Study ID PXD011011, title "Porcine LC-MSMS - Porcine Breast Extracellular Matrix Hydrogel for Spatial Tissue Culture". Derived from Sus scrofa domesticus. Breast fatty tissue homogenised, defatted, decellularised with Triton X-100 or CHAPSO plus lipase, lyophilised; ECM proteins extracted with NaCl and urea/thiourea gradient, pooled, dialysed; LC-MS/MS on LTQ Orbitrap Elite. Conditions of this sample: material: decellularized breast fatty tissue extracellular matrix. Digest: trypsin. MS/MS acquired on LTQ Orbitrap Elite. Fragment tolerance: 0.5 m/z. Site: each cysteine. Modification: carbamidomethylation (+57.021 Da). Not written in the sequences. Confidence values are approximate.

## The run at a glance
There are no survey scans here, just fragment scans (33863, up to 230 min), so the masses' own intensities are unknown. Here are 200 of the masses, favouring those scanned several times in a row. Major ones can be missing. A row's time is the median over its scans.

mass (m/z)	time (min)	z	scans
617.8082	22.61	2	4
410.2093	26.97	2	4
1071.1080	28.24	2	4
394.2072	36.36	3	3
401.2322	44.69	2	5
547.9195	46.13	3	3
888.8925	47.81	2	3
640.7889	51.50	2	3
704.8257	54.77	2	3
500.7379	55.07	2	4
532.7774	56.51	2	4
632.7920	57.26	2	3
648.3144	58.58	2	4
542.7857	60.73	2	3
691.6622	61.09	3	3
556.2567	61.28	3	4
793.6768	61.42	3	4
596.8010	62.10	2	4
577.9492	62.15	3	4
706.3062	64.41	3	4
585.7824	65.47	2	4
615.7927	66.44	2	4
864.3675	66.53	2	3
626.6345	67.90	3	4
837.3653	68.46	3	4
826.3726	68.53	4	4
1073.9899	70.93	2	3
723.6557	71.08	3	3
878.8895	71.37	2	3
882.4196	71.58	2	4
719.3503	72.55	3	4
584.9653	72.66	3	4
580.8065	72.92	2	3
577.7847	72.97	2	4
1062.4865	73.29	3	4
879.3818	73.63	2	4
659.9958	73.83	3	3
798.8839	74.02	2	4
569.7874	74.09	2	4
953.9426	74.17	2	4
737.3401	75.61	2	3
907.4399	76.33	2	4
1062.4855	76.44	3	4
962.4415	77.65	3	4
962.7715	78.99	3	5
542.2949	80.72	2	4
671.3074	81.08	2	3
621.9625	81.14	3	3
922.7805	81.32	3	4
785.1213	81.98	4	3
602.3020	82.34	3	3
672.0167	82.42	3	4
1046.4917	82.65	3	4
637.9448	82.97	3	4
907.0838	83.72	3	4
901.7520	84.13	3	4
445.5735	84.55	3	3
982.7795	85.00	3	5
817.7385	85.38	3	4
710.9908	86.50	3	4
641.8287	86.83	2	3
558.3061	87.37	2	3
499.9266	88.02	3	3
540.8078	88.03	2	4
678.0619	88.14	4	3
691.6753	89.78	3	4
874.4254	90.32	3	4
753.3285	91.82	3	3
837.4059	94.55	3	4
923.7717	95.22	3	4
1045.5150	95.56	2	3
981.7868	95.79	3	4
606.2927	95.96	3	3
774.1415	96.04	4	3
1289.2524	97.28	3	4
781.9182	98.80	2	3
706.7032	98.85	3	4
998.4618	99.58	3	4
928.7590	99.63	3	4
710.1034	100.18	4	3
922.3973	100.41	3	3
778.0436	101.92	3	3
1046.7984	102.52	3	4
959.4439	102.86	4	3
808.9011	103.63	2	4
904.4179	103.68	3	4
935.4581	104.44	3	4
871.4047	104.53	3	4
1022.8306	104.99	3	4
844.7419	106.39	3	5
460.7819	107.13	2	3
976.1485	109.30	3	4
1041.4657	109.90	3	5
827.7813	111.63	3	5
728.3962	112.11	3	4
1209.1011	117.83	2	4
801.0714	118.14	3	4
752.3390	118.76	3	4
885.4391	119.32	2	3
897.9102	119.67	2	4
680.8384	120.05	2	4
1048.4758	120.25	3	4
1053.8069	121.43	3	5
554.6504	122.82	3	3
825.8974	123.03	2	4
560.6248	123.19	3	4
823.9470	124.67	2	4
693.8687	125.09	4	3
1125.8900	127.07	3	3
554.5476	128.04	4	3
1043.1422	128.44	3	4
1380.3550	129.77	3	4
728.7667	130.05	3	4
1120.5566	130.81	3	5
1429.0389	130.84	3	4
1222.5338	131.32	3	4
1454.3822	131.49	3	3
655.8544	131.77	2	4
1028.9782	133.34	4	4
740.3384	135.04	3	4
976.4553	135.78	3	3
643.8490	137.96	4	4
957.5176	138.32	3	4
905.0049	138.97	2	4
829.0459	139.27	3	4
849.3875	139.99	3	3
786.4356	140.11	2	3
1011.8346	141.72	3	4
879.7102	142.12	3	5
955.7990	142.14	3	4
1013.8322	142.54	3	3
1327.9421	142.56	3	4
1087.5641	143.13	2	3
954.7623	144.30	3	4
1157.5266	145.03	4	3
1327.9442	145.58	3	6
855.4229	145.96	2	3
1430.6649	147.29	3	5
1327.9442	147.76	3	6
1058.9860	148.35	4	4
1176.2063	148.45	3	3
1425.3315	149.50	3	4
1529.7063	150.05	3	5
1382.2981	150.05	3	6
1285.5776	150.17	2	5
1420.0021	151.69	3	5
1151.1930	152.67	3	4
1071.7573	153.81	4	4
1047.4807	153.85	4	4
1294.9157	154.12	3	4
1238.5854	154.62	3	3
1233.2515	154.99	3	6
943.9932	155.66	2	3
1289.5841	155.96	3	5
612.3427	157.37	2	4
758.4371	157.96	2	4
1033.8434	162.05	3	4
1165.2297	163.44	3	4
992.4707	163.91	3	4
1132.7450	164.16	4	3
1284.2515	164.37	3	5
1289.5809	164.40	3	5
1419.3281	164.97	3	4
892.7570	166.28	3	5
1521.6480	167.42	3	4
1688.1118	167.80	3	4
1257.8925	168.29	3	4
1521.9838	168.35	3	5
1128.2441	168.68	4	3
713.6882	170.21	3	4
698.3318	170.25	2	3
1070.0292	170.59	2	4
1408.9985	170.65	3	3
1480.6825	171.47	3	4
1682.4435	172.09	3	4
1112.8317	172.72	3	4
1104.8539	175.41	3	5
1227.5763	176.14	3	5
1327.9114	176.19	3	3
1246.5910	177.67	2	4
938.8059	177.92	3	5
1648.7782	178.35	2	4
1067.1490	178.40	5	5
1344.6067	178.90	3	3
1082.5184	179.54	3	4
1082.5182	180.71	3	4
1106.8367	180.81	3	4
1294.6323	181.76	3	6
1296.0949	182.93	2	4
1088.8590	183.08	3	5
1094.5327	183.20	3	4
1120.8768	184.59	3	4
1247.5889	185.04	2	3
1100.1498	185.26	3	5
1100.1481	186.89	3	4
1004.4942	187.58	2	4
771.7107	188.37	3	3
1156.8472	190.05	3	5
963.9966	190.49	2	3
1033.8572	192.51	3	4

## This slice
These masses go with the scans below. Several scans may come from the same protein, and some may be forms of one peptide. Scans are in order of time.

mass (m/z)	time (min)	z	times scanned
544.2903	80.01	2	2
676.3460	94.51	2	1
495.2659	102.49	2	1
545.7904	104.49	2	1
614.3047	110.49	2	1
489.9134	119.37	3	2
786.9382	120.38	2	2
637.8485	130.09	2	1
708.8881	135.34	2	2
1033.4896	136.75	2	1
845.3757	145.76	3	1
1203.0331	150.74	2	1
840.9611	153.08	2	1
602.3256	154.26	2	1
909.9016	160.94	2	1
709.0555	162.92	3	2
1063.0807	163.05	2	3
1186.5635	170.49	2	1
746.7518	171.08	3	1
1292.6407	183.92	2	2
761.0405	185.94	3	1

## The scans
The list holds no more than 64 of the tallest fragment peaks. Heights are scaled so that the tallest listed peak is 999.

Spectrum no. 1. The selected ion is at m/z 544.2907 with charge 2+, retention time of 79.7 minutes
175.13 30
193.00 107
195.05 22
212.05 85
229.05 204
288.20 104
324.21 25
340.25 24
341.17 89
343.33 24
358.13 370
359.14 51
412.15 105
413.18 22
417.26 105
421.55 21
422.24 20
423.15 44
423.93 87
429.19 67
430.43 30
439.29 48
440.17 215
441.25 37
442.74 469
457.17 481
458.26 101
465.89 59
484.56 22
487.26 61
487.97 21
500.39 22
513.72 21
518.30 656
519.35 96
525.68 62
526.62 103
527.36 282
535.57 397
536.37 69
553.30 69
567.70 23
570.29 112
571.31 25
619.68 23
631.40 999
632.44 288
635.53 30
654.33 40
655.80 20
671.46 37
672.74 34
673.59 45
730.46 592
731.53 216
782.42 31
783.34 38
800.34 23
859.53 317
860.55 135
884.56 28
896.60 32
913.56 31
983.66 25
Fragment matches: 175.13 y1, 212.05 b2-NH3, 229.05 b2, 288.20 y2, 340.25 b3-H2O, 341.17 b3-NH3, 358.13 b3, 359.14 b3 M+1, 417.26 y3, 429.19 a4, 439.29 b4-H2O, 440.17 b4-NH3, 441.25 b4-NH3 M+1, 457.17 b4, 458.26 b4 M+1, 487.26 y8^2+, 518.30 y4, 519.35 y4 M+1, 535.57 p-H2O^2+, 553.30 b5-NH3, 570.29 b5, 571.31 b5 M+1, 631.40 y5, 632.44 y5 M+1, 654.33 b6-NH3, 671.46 b6, 730.46 y6, 731.53 y6 M+1, 782.42 b7-H2O, 783.34 b7-NH3, 800.34 b7, 859.53 y7, 860.55 y7 M+1, 913.56 b8
Candidate: NNEVITEIR 0.99
Protein: Collagen alpha-3(VI) chain (COL6A3, A0A8D1N6W3)

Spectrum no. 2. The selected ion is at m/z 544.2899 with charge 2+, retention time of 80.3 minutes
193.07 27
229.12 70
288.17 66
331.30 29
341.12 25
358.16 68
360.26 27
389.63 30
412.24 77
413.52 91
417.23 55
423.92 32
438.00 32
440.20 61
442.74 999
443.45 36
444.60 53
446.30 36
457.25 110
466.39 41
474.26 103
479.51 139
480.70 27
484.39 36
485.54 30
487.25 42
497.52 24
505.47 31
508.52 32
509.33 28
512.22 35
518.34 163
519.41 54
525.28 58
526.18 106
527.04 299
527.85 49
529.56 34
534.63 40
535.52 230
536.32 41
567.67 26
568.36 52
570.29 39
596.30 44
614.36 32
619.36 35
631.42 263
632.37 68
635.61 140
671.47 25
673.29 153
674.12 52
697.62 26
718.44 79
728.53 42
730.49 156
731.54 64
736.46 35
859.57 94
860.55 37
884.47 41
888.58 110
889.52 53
The same precursor as scan 1. Shared peaks include that scan's b5, b6, y2, y3, y4, y5, y6 and y7.
Fragment matches: 229.12 b2, 288.17 y2, 341.12 b3-NH3, 358.16 b3, 417.23 y3, 440.20 b4-NH3, 457.25 b4, 518.34 y4, 519.41 y4 M+1, 535.52 p-H2O^2+, 570.29 b5, 614.36 y5-NH3, 631.42 y5, 632.37 y5 M+1, 671.47 b6, 730.49 y6, 731.54 y6 M+1, 859.57 y7, 860.55 y7 M+1
Candidate: NNEVITEIR 0.99
Protein: Collagen alpha-3(VI) chain (COL6A3, A0A8D1N6W3)

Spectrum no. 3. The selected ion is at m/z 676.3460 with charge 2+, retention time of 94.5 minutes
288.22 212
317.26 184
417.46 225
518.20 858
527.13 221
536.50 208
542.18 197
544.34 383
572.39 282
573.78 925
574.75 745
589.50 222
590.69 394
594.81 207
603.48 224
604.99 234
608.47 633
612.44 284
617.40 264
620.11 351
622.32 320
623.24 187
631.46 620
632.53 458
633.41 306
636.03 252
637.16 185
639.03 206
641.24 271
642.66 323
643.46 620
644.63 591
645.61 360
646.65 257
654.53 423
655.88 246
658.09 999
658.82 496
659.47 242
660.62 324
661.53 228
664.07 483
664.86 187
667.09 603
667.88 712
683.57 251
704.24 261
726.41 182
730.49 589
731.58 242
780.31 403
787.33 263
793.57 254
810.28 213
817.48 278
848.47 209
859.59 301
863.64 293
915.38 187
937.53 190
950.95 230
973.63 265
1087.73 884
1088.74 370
Relative to scan 1, the neutral mass is about 264.11 Da heavier. Shared peaks include scan 1's y2, y3, y5, y6 and y7. Moved by the same mass: that scan's b3 to 622.32 (b5 here).
Fragment matches: 288.22 y2, 417.46 y3, 544.34 y9^2+, 622.32 b5, 631.46 y5, 730.49 y6, 731.58 y6 M+1, 817.48 b7-NH3, 859.59 y7, 973.63 y8, 1087.73 y9, 1088.74 y9 M+1
Candidate: TYNNEVITEIR 0.99
Protein: Collagen alpha-3(VI) chain (COL6A3, A0A8D1N6W3)

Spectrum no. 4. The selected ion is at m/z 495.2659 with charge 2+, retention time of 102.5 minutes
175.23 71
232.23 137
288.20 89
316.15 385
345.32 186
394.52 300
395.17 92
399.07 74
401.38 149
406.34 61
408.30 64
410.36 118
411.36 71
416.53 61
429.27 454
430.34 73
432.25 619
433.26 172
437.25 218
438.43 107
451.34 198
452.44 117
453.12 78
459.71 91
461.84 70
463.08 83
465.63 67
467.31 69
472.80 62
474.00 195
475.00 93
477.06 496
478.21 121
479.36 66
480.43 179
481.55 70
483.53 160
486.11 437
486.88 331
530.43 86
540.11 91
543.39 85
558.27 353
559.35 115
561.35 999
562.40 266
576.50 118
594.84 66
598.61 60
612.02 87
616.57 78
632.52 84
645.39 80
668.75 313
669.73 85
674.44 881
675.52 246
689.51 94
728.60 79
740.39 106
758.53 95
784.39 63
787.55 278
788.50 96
Fragment matches: 232.23 y2, 288.20 a3, 316.15 b3, 345.32 y3, 394.52 y7^2+, 429.27 b4, 430.34 b4 M+1, 432.25 y4, 433.26 y4 M+1, 486.11 p-H2O^2+, 558.27 b5, 559.35 b5 M+1, 561.35 y5, 562.40 y5 M+1, 645.39 b6, 674.44 y6, 675.52 y6 M+1, 740.39 b7-H2O, 758.53 b7, 787.55 y7, 788.50 y7 M+1
Candidate: SDILESLGR 0.99
Protein: Periostin (POSTN, A0A8D1DPX1)

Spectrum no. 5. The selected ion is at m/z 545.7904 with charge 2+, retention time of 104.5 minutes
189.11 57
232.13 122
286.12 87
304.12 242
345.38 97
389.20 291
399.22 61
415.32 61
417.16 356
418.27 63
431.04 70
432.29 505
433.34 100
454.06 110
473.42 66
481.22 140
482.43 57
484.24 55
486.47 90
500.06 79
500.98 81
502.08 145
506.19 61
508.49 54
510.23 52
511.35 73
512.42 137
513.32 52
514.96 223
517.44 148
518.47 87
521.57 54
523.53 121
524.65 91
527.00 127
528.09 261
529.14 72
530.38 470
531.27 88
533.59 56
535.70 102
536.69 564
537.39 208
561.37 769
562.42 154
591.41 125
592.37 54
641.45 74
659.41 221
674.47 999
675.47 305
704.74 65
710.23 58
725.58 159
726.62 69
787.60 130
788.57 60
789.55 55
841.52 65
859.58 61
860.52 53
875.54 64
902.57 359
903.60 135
Against scan 4, this peptide measures about 101.05 Da heavier. Recurring here: scan 4's y2, y3, y4, y5, y6 and y7. Shifted by that mass: that scan's b3 to 417.16 (b4 here), b4 to 530.38 (b5 here), b5 to 659.41 (b6 here), b7 to 859.58 (b8 here).
Fragment matches: 189.11 b2, 232.13 y2, 286.12 b3-H2O, 304.12 b3, 345.38 y3, 389.20 a4, 399.22 b4-H2O, 415.32 y4-NH3, 417.16 b4, 418.27 b4 M+1, 432.29 y4, 433.34 y4 M+1, 512.42 b5-H2O, 513.32 b5-H2O M+1, 530.38 b5, 531.27 b5 M+1, 536.69 p-H2O^2+, 561.37 y5, 562.42 y5 M+1, 641.45 b6-H2O, 659.41 b6, 674.47 y6, 675.47 y6 M+1, 787.60 y7, 788.57 y7 M+1, 841.52 b8-H2O, 859.58 b8, 902.57 y8, 903.60 y8 M+1
Candidate: TSDILESLGR 0.99
Protein: Periostin (POSTN, A0A8D1DPX1)

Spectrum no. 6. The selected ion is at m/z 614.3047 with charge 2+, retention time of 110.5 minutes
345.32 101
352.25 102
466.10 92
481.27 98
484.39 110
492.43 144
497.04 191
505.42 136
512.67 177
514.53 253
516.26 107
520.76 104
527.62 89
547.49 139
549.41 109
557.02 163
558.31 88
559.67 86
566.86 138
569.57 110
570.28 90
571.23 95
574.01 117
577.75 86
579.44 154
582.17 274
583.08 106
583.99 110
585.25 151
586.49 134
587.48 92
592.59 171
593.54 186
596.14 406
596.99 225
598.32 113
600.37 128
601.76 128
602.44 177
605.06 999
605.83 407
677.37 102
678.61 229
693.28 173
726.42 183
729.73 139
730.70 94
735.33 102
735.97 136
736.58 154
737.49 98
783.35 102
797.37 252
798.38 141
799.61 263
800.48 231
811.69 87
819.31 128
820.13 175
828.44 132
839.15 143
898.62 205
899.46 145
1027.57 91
Fragment matches: 345.32 y3, 484.39 b5-H2O, 492.43 y4, 514.53 y9^2+, 579.44 y5, 605.06 p-H2O^2+, 726.42 y6, 797.37 y7, 798.38 y7 M+1, 898.62 y8, 899.46 y8 M+1, 1027.57 y9
Candidate: SLETAM(ox)SFVAR 0.99
Protein: Collagen alpha-3(VI) chain (COL6A3, A0A8D1N6W3)

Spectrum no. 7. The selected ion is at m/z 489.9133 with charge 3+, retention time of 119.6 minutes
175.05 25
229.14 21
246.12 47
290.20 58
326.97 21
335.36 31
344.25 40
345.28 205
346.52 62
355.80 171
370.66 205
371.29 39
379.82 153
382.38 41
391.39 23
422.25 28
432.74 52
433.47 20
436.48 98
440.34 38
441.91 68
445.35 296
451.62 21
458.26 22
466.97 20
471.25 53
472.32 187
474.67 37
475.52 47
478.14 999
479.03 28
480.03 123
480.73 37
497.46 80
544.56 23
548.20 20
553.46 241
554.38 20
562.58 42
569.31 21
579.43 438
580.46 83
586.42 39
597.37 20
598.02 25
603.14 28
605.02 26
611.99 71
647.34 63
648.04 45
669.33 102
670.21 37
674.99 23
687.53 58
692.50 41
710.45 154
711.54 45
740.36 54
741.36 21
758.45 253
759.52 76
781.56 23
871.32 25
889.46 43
Fragment matches: 345.28 y3, 355.80 y6^2+, 370.66 b7-H2O^2+, 379.82 b7^2+, 391.39 y7^2+, 436.48 b8-H2O^2+, 441.91 y8^2+, 445.35 b8^2+, 480.03 b9-H2O^2+, 553.46 b10-H2O^2+, 569.31 b5-NH3, 579.43 y5, 580.46 y5 M+1, 586.42 b5, 647.34 b12^2+, 669.33 b6-H2O, 670.21 b6-H2O M+1, 687.53 b6, 710.45 y6, 711.54 y6 M+1, 758.45 b7, 759.52 b7 M+1, 781.56 y7, 889.46 b8
Candidate: QQSLETAMSFVAR 0.99
Protein: Collagen alpha-3(VI) chain (COL6A3, A0A8D1N6W3)

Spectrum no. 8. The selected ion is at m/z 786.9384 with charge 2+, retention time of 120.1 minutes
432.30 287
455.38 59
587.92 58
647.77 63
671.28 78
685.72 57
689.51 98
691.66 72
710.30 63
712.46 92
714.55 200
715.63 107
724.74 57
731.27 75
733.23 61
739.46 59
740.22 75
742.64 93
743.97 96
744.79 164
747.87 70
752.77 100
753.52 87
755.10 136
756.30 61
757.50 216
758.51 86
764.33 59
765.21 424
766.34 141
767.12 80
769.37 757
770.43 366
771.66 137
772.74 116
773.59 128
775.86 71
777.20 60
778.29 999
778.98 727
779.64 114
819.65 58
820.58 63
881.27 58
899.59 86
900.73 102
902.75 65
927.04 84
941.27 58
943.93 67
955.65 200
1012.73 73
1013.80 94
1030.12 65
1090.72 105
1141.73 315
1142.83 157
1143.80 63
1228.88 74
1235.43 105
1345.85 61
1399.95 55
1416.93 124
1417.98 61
Against scan 5, the neutral mass is about 482.30 Da heavier. Shared peaks include that scan's y4 and y8. Moved by the same mass: scan 5's b4 to 899.59 (b9 here), b5 to 1012.73 (b10 here), b6 to 1141.73 (b11 here).
Fragment matches: 432.30 y4, 455.38 a5, 778.29 p-H2O^2+, 899.59 b9, 902.75 y8, 1012.73 b10, 1090.72 y10, 1141.73 b11, 1142.83 b11 M+1, 1228.88 b12, 1345.85 y13, 1399.95 y14-NH3, 1416.93 y14, 1417.98 y14 M+1
Candidate: RAAAITSDILESLGR 0.99
Protein: Periostin (POSTN, A0A8D1DPX1)

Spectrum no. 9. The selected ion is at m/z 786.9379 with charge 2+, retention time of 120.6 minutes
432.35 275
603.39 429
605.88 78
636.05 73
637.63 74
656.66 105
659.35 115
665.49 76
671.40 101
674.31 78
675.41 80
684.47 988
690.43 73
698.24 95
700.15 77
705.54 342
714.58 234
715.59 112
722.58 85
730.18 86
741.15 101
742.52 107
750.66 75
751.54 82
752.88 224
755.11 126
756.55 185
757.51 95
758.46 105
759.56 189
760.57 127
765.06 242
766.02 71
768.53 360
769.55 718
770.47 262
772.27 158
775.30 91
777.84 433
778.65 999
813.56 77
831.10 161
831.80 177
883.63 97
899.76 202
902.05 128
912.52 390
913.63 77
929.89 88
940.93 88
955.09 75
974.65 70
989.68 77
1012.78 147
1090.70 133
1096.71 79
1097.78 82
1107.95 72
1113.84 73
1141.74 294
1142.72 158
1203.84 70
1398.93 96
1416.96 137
Same precursor as scan 8. Recurring here: that scan's b9, b10, b11, y4, y10 and y14.
Fragment matches: 432.35 y4, 671.40 b7, 674.31 y6, 768.53 b8-H2O, 769.55 b8-NH3 or y7-H2O, 777.84 p-H2O^2+, 899.76 b9, 989.68 y9, 1012.78 b10, 1090.70 y10, 1113.84 a11, 1141.74 b11, 1142.72 b11 M+1, 1203.84 y11, 1398.93 b14, 1416.96 y14
Candidate: RAAAITSDILESLGR 0.99
Protein: Periostin (POSTN, A0A8D1DPX1)

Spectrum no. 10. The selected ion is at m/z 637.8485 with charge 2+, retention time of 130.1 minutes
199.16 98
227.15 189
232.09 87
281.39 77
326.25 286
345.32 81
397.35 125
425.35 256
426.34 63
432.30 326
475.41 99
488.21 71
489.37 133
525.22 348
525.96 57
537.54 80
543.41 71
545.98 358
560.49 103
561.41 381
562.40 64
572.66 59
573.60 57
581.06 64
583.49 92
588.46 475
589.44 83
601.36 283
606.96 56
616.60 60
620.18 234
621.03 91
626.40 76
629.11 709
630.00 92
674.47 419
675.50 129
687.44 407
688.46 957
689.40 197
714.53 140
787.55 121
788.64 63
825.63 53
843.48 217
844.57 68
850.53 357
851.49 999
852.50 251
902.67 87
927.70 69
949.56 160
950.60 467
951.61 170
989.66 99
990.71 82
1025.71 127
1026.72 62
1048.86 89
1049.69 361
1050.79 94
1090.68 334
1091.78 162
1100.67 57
Compared with scan 5, the neutral mass is about 184.12 Da heavier. The peaks in common include that scan's y2, y3, y4, y5, y6, y7 and y8. Moved by the same mass: scan 5's b3 to 488.21 (b5 here), b4 to 601.36 (b6 here), b5 to 714.53 (b7 here), b6 to 843.48 (b8 here).
Fragment matches: 232.09 y2, 345.32 y3, 432.30 y4, 488.21 b5, 543.41 y5-H2O, 545.98 y10^2+, 561.41 y5, 562.40 y5 M+1, 601.36 b6, 629.11 p-H2O^2+, 674.47 y6, 675.50 y6 M+1, 714.53 b7, 787.55 y7, 788.64 y7 M+1, 825.63 b8-H2O, 843.48 b8, 844.57 b8 M+1, 902.67 y8, 989.66 y9, 1090.68 y10, 1091.78 y10 M+1, 1100.67 b11
Candidate: AITSDILESLGR 0.99
Protein: Periostin (POSTN, A0A8D1DPX1)

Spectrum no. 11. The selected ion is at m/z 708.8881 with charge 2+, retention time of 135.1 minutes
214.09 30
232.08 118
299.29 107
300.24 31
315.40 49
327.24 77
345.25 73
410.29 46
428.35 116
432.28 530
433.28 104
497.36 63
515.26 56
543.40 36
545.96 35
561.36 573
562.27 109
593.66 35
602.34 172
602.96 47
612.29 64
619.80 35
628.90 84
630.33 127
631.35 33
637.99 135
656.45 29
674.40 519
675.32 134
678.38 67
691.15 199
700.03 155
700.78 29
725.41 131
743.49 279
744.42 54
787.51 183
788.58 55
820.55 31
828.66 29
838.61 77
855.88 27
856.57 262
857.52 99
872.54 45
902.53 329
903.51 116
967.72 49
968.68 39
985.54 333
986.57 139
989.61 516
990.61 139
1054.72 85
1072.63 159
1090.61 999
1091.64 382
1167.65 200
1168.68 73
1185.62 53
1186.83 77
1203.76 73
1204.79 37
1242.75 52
Against scan 10, the neutral mass is about 142.08 Da heavier. Recurring here: scan 10's y4, y5, y6, y7, y8, y9, y10 and y10^2+. Shifted by that mass: that scan's b5 to 630.33 (b7 here), b6 to 743.49 (b8 here), b7 to 856.57 (b9 here), b8 to 985.54 (b10 here), b11 to 1242.75 (b13 here).
Fragment matches: 232.08 y2, 299.29 a4, 345.25 y3, 410.29 b5-H2O, 428.35 b5, 432.28 y4, 433.28 y4 M+1, 497.36 b6-H2O, 515.26 b6, 543.40 y5-H2O, 545.96 y10^2+, 561.36 y5, 562.27 y5 M+1, 602.34 y11^2+ or a7, 612.29 b7-H2O, 628.90 y12-H2O^2+, 630.33 b7, 631.35 b7 M+1, 637.99 y12^2+, 656.45 y6-H2O, 674.40 y6, 675.32 y6 M+1, 700.03 p-H2O^2+, 725.41 b8-H2O, 743.49 b8, 744.42 b8 M+1, 787.51 y7, 788.58 y7 M+1, 838.61 b9-H2O, 856.57 b9, 857.52 b9 M+1, 902.53 y8, 903.51 y8 M+1, 985.54 b10, 986.57 b10 M+1, 989.61 y9, 990.61 y9 M+1, 1054.72 b11-H2O, 1072.63 b11, 1090.61 y10, 1091.64 y10 M+1, 1167.65 b12-H2O, 1203.76 y11, 1204.79 y11 M+1, 1242.75 b13
Candidate: AAAITSDILESLGR 0.99
Protein: Periostin (POSTN, A0A8D1DPX1)

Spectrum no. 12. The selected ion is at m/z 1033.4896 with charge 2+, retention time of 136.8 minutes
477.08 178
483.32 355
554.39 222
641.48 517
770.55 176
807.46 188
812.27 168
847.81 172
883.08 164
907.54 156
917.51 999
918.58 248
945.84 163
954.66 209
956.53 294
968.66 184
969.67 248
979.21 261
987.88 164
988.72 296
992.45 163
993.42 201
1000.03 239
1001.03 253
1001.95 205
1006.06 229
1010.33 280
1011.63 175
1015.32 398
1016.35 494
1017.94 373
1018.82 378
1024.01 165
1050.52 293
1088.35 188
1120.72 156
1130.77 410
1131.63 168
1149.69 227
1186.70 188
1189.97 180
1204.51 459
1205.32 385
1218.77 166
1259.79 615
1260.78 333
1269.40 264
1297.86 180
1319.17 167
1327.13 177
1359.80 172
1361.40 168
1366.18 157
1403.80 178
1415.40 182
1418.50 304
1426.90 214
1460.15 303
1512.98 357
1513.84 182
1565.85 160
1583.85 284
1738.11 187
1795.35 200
Fragment matches: 483.32 y4, 554.39 y5, 641.48 y6, 770.55 y7, 807.46 b8, 812.27 y14^2+, 917.51 y8, 1016.35 y9, 1050.52 b10, 1130.77 y10, 1149.69 b11, 1259.79 y11, 1260.78 y11 M+1, 1460.15 y13, 1512.98 b14, 1513.84 b14 M+1, 1565.85 b15-H2O, 1583.85 b15, 1738.11 y15
Candidate: GSAIDYTVENVFESAPNPR 0.99
Protein: Collagen alpha-3(VI) chain (COL6A3, A0A8D1N6W3)

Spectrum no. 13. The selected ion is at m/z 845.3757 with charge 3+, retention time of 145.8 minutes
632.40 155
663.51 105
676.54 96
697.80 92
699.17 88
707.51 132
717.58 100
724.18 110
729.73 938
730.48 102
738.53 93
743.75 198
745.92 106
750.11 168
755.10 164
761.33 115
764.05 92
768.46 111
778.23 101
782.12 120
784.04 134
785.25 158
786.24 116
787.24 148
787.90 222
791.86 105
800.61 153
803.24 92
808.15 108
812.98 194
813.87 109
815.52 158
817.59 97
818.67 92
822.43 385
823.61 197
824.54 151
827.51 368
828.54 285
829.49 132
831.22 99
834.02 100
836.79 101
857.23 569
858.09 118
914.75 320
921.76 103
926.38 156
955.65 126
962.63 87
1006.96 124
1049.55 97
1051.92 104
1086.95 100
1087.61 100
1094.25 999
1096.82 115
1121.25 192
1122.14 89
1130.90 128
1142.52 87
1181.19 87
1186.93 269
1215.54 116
Fragment matches: 663.51 b11^2+, 707.51 y7 or b6-H2O, 800.61 b13^2+, 822.43 y8, 823.61 y8 M+1, 857.23 b14^2+, 914.75 b15^2+, 1049.55 y10, 1186.93 b20^2+
Candidate: NVLTCHVCLDICNIDPSCSLGS 0.70
Protein: Collagen alpha-3(VI) chain (COL6A3, A0A8D1N6W3), if the peptide is right

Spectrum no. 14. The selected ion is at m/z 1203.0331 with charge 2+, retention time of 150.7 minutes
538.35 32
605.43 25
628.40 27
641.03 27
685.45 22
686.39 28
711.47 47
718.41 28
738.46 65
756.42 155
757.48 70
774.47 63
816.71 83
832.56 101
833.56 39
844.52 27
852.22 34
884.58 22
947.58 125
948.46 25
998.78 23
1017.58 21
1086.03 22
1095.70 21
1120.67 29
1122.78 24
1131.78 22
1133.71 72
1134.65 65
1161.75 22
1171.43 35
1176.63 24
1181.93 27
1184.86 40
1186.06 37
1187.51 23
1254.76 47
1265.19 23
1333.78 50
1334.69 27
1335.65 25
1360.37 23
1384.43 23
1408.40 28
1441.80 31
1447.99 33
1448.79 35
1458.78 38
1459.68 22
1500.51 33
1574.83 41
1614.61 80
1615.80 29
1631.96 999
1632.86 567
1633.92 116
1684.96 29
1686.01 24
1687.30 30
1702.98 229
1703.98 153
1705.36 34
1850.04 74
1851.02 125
Fragment matches: 538.35 b5-H2O, 605.43 y5, 685.45 b6-H2O, 718.41 y6, 756.42 b7-H2O, 774.47 b7, 816.71 y14^2+, 832.56 y7, 833.56 y7 M+1, 852.22 y15^2+, 947.58 y8, 948.46 y8 M+1, 1133.71 y9, 1134.65 y9 M+1, 1254.76 b12-H2O, 1333.78 y11, 1334.69 y11 M+1, 1441.80 b13-NH3, 1458.78 b13, 1459.68 b13 M+1, 1631.96 y14, 1632.86 y14 M+1, 1684.96 y15-H2O, 1686.01 y15-H2O M+1, 1702.98 y15, 1703.98 y15 M+1, 1850.04 y16
Candidate: GSFTYFAPSNEAWDNLDSDIR 0.99
Protein: Periostin (POSTN, A0A8D1DPX1)

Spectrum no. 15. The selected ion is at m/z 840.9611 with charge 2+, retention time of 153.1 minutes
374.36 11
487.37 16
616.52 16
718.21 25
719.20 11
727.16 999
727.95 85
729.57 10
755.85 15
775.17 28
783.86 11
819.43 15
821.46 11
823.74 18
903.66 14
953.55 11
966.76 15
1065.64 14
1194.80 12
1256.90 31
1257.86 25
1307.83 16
Fragment matches: 374.36 y3, 616.52 y5, 718.21 y13-H2O^2+, 727.16 y13^2+, 729.57 y6, 821.46 b8-H2O, 1065.64 b10, 1256.90 y11, 1257.86 y11 M+1, 1307.83 b12
Candidate: DIPVGNDQLLEILNK 0.99
Protein: Periostin (POSTN, A0A8D1DPX1)

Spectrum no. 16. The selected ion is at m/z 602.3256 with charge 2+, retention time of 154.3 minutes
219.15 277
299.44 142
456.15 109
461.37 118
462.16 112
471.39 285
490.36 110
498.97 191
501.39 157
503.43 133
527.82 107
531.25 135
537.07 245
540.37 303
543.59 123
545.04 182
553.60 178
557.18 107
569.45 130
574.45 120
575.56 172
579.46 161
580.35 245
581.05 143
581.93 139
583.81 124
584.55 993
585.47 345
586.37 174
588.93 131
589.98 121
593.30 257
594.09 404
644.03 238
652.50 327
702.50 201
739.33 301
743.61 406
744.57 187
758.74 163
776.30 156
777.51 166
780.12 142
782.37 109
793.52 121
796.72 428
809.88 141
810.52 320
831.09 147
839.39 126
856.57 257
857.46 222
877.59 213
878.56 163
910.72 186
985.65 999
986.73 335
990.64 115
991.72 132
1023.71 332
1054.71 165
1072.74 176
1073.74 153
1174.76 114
Against scan 11, this peptide measures about 213.12 Da lighter. Recurring here: scan 11's b8, b9, b10 and b11. Shifted by that mass: that scan's y4 to 219.15 (y2 here), y6 to 461.37 (y4 here), y7 to 574.45 (y5 here), y10 to 877.59 (y8 here), y11 to 990.64 (y9 here).
Fragment matches: 219.15 y2, 461.37 y4, 574.45 y5, 593.30 p-H2O^2+, 743.61 b8, 744.57 b8 M+1, 856.57 b9, 877.59 y8, 985.65 b10, 986.73 b10 M+1, 990.64 y9, 1054.71 b11-H2O, 1072.74 b11
Candidate: AAAITSDILESL 0.99
Protein: Periostin (POSTN, A0A8D1DPX1)

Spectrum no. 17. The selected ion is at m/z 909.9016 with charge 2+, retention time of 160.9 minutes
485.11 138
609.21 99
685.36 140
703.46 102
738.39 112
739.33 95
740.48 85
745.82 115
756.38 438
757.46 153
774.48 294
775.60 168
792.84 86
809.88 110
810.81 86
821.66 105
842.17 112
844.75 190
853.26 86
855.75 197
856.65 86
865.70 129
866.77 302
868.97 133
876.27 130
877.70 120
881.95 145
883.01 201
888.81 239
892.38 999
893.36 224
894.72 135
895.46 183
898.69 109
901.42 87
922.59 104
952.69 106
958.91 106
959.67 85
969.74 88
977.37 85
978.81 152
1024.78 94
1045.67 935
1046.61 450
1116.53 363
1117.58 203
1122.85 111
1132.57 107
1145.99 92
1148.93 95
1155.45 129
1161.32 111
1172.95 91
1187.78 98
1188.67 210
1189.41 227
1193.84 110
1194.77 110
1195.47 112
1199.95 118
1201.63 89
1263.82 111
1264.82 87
Against scan 14, the neutral mass is about 586.26 Da lighter. Shared peaks include that scan's b7. Shifted by that mass: scan 14's y14 to 1045.67 (y9 here), y15 to 1116.53 (y10 here), y16 to 1263.82 (y11 here).
Fragment matches: 685.36 b6-H2O, 703.46 b6, 756.38 b7-H2O, 757.46 b7-H2O M+1, 774.48 b7, 775.60 b7 M+1, 1045.67 y9, 1046.61 y9 M+1, 1116.53 y10, 1117.58 y10 M+1, 1201.63 b11, 1263.82 y11, 1264.82 y11 M+1
Candidate: GSFTYFAPSNEAWDNL 0.55
Protein: Periostin (POSTN, A0A8D1DPX1), if the peptide is right

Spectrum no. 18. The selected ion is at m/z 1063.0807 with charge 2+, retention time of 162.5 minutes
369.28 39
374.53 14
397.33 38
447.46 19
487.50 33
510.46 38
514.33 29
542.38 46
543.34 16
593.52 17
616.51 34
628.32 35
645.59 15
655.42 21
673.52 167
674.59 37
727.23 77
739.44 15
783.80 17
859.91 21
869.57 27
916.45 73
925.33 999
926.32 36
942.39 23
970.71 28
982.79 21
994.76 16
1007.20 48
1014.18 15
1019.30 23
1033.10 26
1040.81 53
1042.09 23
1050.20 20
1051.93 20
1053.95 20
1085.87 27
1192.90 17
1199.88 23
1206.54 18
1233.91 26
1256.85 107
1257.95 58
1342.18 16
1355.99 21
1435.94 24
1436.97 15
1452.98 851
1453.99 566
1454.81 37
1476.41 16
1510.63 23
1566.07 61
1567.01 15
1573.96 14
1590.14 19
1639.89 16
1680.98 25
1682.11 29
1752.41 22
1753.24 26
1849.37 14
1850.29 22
Relative to scan 15, this peptide measures about 444.24 Da heavier. Shared peaks include scan 15's y5, y11 and y13^2+.
Fragment matches: 487.50 y4, 542.38 b5-H2O, 543.34 b5-H2O M+1, 616.51 y5, 655.42 b6-H2O, 673.52 b6, 674.59 b6 M+1, 727.23 y13^2+, 869.57 b8, 925.33 y17^2+, 970.71 y8, 1040.81 b10, 1085.87 y9, 1199.88 y10, 1256.85 y11, 1257.95 y11 M+1, 1355.99 y12, 1435.94 y13-NH3, 1436.97 y13-NH3 M+1, 1452.98 y13, 1453.99 y13 M+1, 1566.07 y14, 1567.01 y14 M+1, 1680.98 y15, 1682.11 y15 M+1
Candidate: LYPADIPVGNDQLLEILNK 0.99
Protein: Periostin (POSTN, A0A8D1DPX1)

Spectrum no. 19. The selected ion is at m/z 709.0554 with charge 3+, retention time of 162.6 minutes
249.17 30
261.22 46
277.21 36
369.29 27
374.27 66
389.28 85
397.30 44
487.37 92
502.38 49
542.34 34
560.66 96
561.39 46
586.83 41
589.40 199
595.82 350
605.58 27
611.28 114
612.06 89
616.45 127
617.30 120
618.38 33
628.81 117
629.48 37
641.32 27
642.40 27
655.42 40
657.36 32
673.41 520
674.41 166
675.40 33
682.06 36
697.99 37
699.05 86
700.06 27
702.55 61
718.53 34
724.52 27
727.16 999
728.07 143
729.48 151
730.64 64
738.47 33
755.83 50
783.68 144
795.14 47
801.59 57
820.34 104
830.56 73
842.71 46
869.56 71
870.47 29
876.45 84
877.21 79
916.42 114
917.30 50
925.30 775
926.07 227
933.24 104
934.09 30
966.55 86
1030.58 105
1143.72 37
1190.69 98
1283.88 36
Same neutral mass as scan 18, in a different charge state and at about the same time. Shared peaks include scan 18's b6, b8, y4, y5, y13^2+ and y17^2+.
Fragment matches: 249.17 a2, 261.22 y2, 277.21 b2, 487.37 y4, 542.34 b5-H2O, 616.45 y5, 628.81 y11^2+, 655.42 b6-H2O, 673.41 b6, 674.41 b6 M+1, 699.05 b13^2+, 727.16 y13^2+, 729.48 y6, 730.64 y6 M+1, 783.68 y14^2+, 820.34 b15^2+, 842.71 y7, 869.56 b8, 870.47 b8 M+1, 876.45 y16^2+ or b16^2+, 925.30 y17^2+, 933.24 b17^2+
Candidate: LYPADIPVGNDQLLEILNK 0.99
Protein: Periostin (POSTN, A0A8D1DPX1)

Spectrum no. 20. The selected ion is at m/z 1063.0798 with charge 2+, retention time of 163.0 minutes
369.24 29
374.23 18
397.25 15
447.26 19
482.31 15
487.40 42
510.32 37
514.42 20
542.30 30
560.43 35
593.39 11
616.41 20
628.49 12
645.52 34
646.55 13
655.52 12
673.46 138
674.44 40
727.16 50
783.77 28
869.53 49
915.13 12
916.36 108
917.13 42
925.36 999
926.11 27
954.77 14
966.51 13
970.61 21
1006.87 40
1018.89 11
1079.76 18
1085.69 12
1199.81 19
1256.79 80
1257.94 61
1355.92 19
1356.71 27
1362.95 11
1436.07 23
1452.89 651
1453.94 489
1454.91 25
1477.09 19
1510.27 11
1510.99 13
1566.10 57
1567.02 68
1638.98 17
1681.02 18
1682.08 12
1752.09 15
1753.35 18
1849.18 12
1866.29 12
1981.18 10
The same neutral mass as scan 19, in a different charge state and at about the same time. Recurring here: that scan's b6, b8, y4, y5, y13^2+, y14^2+ and y17^2+.
Fragment matches: 487.40 y4, 542.30 b5-H2O, 560.43 b5, 616.41 y5, 645.52 a6, 673.46 b6, 674.44 b6 M+1, 727.16 y13^2+, 783.77 y14^2+, 869.53 b8, 916.36 y17-H2O^2+, 925.36 y17^2+, 970.61 y8, 1006.87 y18^2+, 1256.79 y11, 1257.94 y11 M+1, 1452.89 y13, 1453.94 y13 M+1, 1566.10 y14, 1567.02 y14 M+1
Candidate: LYPADIPVGNDQLLEILNK 0.99
Protein: Periostin (POSTN, A0A8D1DPX1)

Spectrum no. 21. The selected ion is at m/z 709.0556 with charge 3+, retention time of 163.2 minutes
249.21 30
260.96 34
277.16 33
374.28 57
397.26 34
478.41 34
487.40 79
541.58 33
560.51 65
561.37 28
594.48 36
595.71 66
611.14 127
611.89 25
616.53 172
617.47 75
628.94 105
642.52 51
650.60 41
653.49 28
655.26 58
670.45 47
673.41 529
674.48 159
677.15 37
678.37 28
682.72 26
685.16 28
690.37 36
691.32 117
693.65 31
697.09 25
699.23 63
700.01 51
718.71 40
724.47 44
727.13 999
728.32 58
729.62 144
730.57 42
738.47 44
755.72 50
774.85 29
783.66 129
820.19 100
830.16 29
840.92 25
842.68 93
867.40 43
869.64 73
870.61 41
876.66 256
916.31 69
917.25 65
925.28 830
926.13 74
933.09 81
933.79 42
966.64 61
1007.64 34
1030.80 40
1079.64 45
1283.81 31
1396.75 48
Same neutral mass as scan 20, at another charge and at about the same time. Shared peaks include scan 20's b5, b6, b8, y4, y5, y13^2+, y14^2+ and y17^2+.
Fragment matches: 249.21 a2, 487.40 y4, 560.51 b5, 561.37 b5 M+1, 616.53 y5, 617.47 y5 M+1, 628.94 y11^2+, 642.52 b12^2+, 673.41 b6, 674.48 b6 M+1, 727.13 y13^2+, 729.62 y6, 730.57 y6 M+1, 755.72 b14^2+, 783.66 y14^2+, 820.19 b15^2+, 842.68 y7, 869.64 b8, 870.61 b8 M+1, 876.66 y16^2+ or b16^2+, 925.28 y17^2+, 933.09 b17^2+, 1283.81 b12, 1396.75 b13
Candidate: LYPADIPVGNDQLLEILNK 0.99
Protein: Periostin (POSTN, A0A8D1DPX1)

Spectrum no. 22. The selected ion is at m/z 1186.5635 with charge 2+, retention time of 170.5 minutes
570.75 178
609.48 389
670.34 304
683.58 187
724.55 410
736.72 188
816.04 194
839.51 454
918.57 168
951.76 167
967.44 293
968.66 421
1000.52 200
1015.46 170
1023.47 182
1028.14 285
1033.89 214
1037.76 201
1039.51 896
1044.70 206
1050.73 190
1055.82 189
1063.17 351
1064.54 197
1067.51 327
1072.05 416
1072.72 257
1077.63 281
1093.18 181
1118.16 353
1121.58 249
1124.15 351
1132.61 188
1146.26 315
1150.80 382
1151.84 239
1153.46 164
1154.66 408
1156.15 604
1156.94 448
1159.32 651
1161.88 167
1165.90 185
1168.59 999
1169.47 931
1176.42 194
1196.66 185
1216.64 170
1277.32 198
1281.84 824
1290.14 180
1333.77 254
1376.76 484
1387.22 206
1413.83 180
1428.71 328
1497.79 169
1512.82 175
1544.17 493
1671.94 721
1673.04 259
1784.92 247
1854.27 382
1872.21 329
Fragment matches: 609.48 y5, 683.58 b7-H2O, 724.55 y6, 839.51 y7, 968.66 y8, 1039.51 y9, 1072.05 y19^2+, 1168.59 y10, 1169.47 y10 M+1, 1281.84 y11, 1333.77 b12, 1428.71 y12, 1544.17 y13, 1671.94 y14, 1673.04 y14 M+1, 1784.92 y15, 1872.21 y16
Candidate: TQIGTSIQDFIEAEDDLSSFR 0.99
Protein: Periostin (POSTN, A0A8D1DPX1)

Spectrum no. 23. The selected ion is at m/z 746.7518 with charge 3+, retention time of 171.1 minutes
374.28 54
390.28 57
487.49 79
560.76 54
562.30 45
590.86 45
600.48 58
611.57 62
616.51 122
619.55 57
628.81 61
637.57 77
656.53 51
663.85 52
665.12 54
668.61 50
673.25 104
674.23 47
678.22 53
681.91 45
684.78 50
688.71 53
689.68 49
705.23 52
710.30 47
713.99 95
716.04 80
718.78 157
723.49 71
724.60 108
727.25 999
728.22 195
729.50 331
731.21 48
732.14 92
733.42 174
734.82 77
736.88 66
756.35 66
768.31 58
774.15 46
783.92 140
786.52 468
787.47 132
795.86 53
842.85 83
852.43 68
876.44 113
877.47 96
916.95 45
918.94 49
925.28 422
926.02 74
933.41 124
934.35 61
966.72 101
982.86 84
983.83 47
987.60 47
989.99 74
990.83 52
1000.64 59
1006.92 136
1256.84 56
Compared with scan 18, this peptide measures about 113.09 Da heavier. Recurring here: that scan's y5, y11, y13^2+ and y17^2+. Moved by the same mass: scan 18's b6 to 786.52 (b7 here), b8 to 982.86 (b9 here).
Fragment matches: 374.28 y3, 390.28 b3, 600.48 y10^2+, 616.51 y5, 673.25 b6, 674.23 b6 M+1, 727.25 y13^2+, 729.50 y6, 783.92 y14^2+, 786.52 b7, 787.47 b7 M+1, 842.85 y7, 876.44 y16^2+ or b16^2+, 925.28 y17^2+, 933.41 b17^2+, 982.86 b9, 983.83 b9 M+1, 1006.92 y18^2+, 1256.84 y11
Candidate: LLYPADIPVGNDQLLEILNK 0.99
Protein: Periostin (POSTN, A0A8D1DPX1)

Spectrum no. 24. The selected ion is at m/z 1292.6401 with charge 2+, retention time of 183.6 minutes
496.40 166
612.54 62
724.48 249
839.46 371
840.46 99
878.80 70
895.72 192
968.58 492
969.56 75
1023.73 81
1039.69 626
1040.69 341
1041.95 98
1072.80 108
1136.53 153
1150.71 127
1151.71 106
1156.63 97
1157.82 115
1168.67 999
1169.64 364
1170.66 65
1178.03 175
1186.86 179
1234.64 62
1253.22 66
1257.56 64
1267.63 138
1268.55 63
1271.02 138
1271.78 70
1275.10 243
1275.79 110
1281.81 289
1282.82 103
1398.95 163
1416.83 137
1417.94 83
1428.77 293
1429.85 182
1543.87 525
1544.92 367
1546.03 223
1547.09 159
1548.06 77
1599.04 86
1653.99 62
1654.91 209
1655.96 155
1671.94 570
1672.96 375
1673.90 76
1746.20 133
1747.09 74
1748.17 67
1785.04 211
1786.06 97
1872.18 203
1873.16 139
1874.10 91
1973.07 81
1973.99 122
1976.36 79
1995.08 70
Relative to scan 22, this peptide measures about 212.15 Da heavier. The peaks in common include scan 22's y9, y10, y11, y12, y13, y14, y15 and y16. Shifted by that mass: scan 22's b12 to 1546.03 (b14 here).
Fragment matches: 496.40 y4, 612.54 b6, 724.48 y6, 839.46 y7, 840.46 y7 M+1, 895.72 b9-H2O, 968.58 y8, 969.56 y8 M+1, 1023.73 b10-H2O, 1039.69 y9, 1040.69 y9 M+1, 1041.95 b10, 1136.53 y20^2+, 1150.71 y10-H2O, 1151.71 y10-H2O M+1, 1168.67 y10, 1169.64 y10 M+1, 1186.86 y21^2+, 1281.81 y11, 1282.82 y11 M+1, 1398.95 b13-H2O, 1416.83 b13, 1417.94 b13 M+1, 1428.77 y12, 1429.85 y12 M+1, 1543.87 y13, 1544.92 y13 M+1, 1546.03 b14, 1547.09 b14 M+1, 1599.04 b15-H2O, 1653.99 y14-H2O, 1654.91 y14-NH3, 1655.96 y14-NH3 M+1, 1671.94 y14, 1672.96 y14 M+1, 1746.20 b16, 1747.09 b16 M+1, 1785.04 y15, 1786.06 y15 M+1, 1872.18 y16, 1873.16 y16 M+1, 1973.07 y17
Candidate: VLTQIGTSIQDFIEAEDDLSSFR 0.99
Protein: Periostin (POSTN, A0A8D1DPX1)

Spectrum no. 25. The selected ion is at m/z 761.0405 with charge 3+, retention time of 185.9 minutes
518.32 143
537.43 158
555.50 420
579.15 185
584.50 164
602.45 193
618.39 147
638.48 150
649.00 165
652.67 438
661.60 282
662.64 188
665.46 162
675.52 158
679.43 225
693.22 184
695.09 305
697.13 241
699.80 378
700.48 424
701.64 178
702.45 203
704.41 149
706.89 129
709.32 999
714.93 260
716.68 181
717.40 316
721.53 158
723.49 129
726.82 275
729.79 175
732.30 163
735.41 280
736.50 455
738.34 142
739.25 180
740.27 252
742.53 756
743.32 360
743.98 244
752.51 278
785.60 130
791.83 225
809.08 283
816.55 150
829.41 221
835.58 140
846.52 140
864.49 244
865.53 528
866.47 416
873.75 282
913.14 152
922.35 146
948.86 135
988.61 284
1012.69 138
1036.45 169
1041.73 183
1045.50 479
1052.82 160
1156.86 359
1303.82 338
Against scan 24, this peptide measures about 303.17 Da lighter. The peaks in common include scan 24's b10. Shifted by that mass: that scan's y8 to 665.46 (y6 here), y9 to 736.50 (y7 here), y10 to 865.53 (y8 here).
Fragment matches: 518.32 y5-H2O, 555.50 b5, 579.15 b11^2+, 584.50 a6, 652.67 b12^2+, 665.46 y6, 709.32 b13^2+, 736.50 y7, 809.08 b15^2+, 865.53 y8, 873.75 b16^2+, 988.61 b18^2+, 1041.73 b10, 1045.50 b19^2+, 1156.86 b11, 1303.82 b12
Candidate: VLTQIGTSIQDFIEAEDDLSS 0.90
Protein: Periostin (POSTN, A0A8D1DPX1)

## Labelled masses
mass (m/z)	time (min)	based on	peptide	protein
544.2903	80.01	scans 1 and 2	NNEVITEIR	COL6A3
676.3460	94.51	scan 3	TYNNEVITEIR	COL6A3
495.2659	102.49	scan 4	SDILESLGR	POSTN
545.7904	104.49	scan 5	TSDILESLGR	POSTN
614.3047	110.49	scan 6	SLETAM(ox)SFVAR	COL6A3
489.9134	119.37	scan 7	QQSLETAMSFVAR	COL6A3
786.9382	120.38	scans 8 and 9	RAAAITSDILESLGR	POSTN
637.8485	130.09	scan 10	AITSDILESLGR	POSTN
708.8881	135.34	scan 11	AAAITSDILESLGR	POSTN
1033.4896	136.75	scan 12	GSAIDYTVENVFESAPNPR	COL6A3
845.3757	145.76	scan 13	NVLTCHVCLDICNIDPSCSLGS (uncertain)	COL6A3, if the peptide is right
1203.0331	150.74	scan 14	GSFTYFAPSNEAWDNLDSDIR	POSTN
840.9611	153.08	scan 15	DIPVGNDQLLEILNK	POSTN
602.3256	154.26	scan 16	AAAITSDILESL	POSTN
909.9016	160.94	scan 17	GSFTYFAPSNEAWDNL (uncertain)	POSTN, if the peptide is right
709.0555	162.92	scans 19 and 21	LYPADIPVGNDQLLEILNK	POSTN
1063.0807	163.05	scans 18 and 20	LYPADIPVGNDQLLEILNK	POSTN
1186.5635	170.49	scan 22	TQIGTSIQDFIEAEDDLSSFR	POSTN
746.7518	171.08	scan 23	LLYPADIPVGNDQLLEILNK	POSTN
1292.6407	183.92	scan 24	VLTQIGTSIQDFIEAEDDLSSFR	POSTN
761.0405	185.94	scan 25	VLTQIGTSIQDFIEAEDDLSS	POSTN

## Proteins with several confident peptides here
- Scans 1, 2, 3, 6, 7 and 12: 5 peptides of Collagen alpha-3(VI) chain (COL6A3, A0A8D1N6W3). These scans cover residues 2242-2252, 2277-2289 and 2509-2527 of its 2917 residues. Scan 13 may belong here too.
- Scans 4, 5, 8, 9, 10, 11, 14, 15, 16, 18, 19, 20, 21, 22, 23, 24 and 25: 13 peptides of Periostin (POSTN, A0A8D1DPX1). These scans cover residues 130-150, 229-265 and 627-646 of its 902 residues. Scan 17 may belong here too.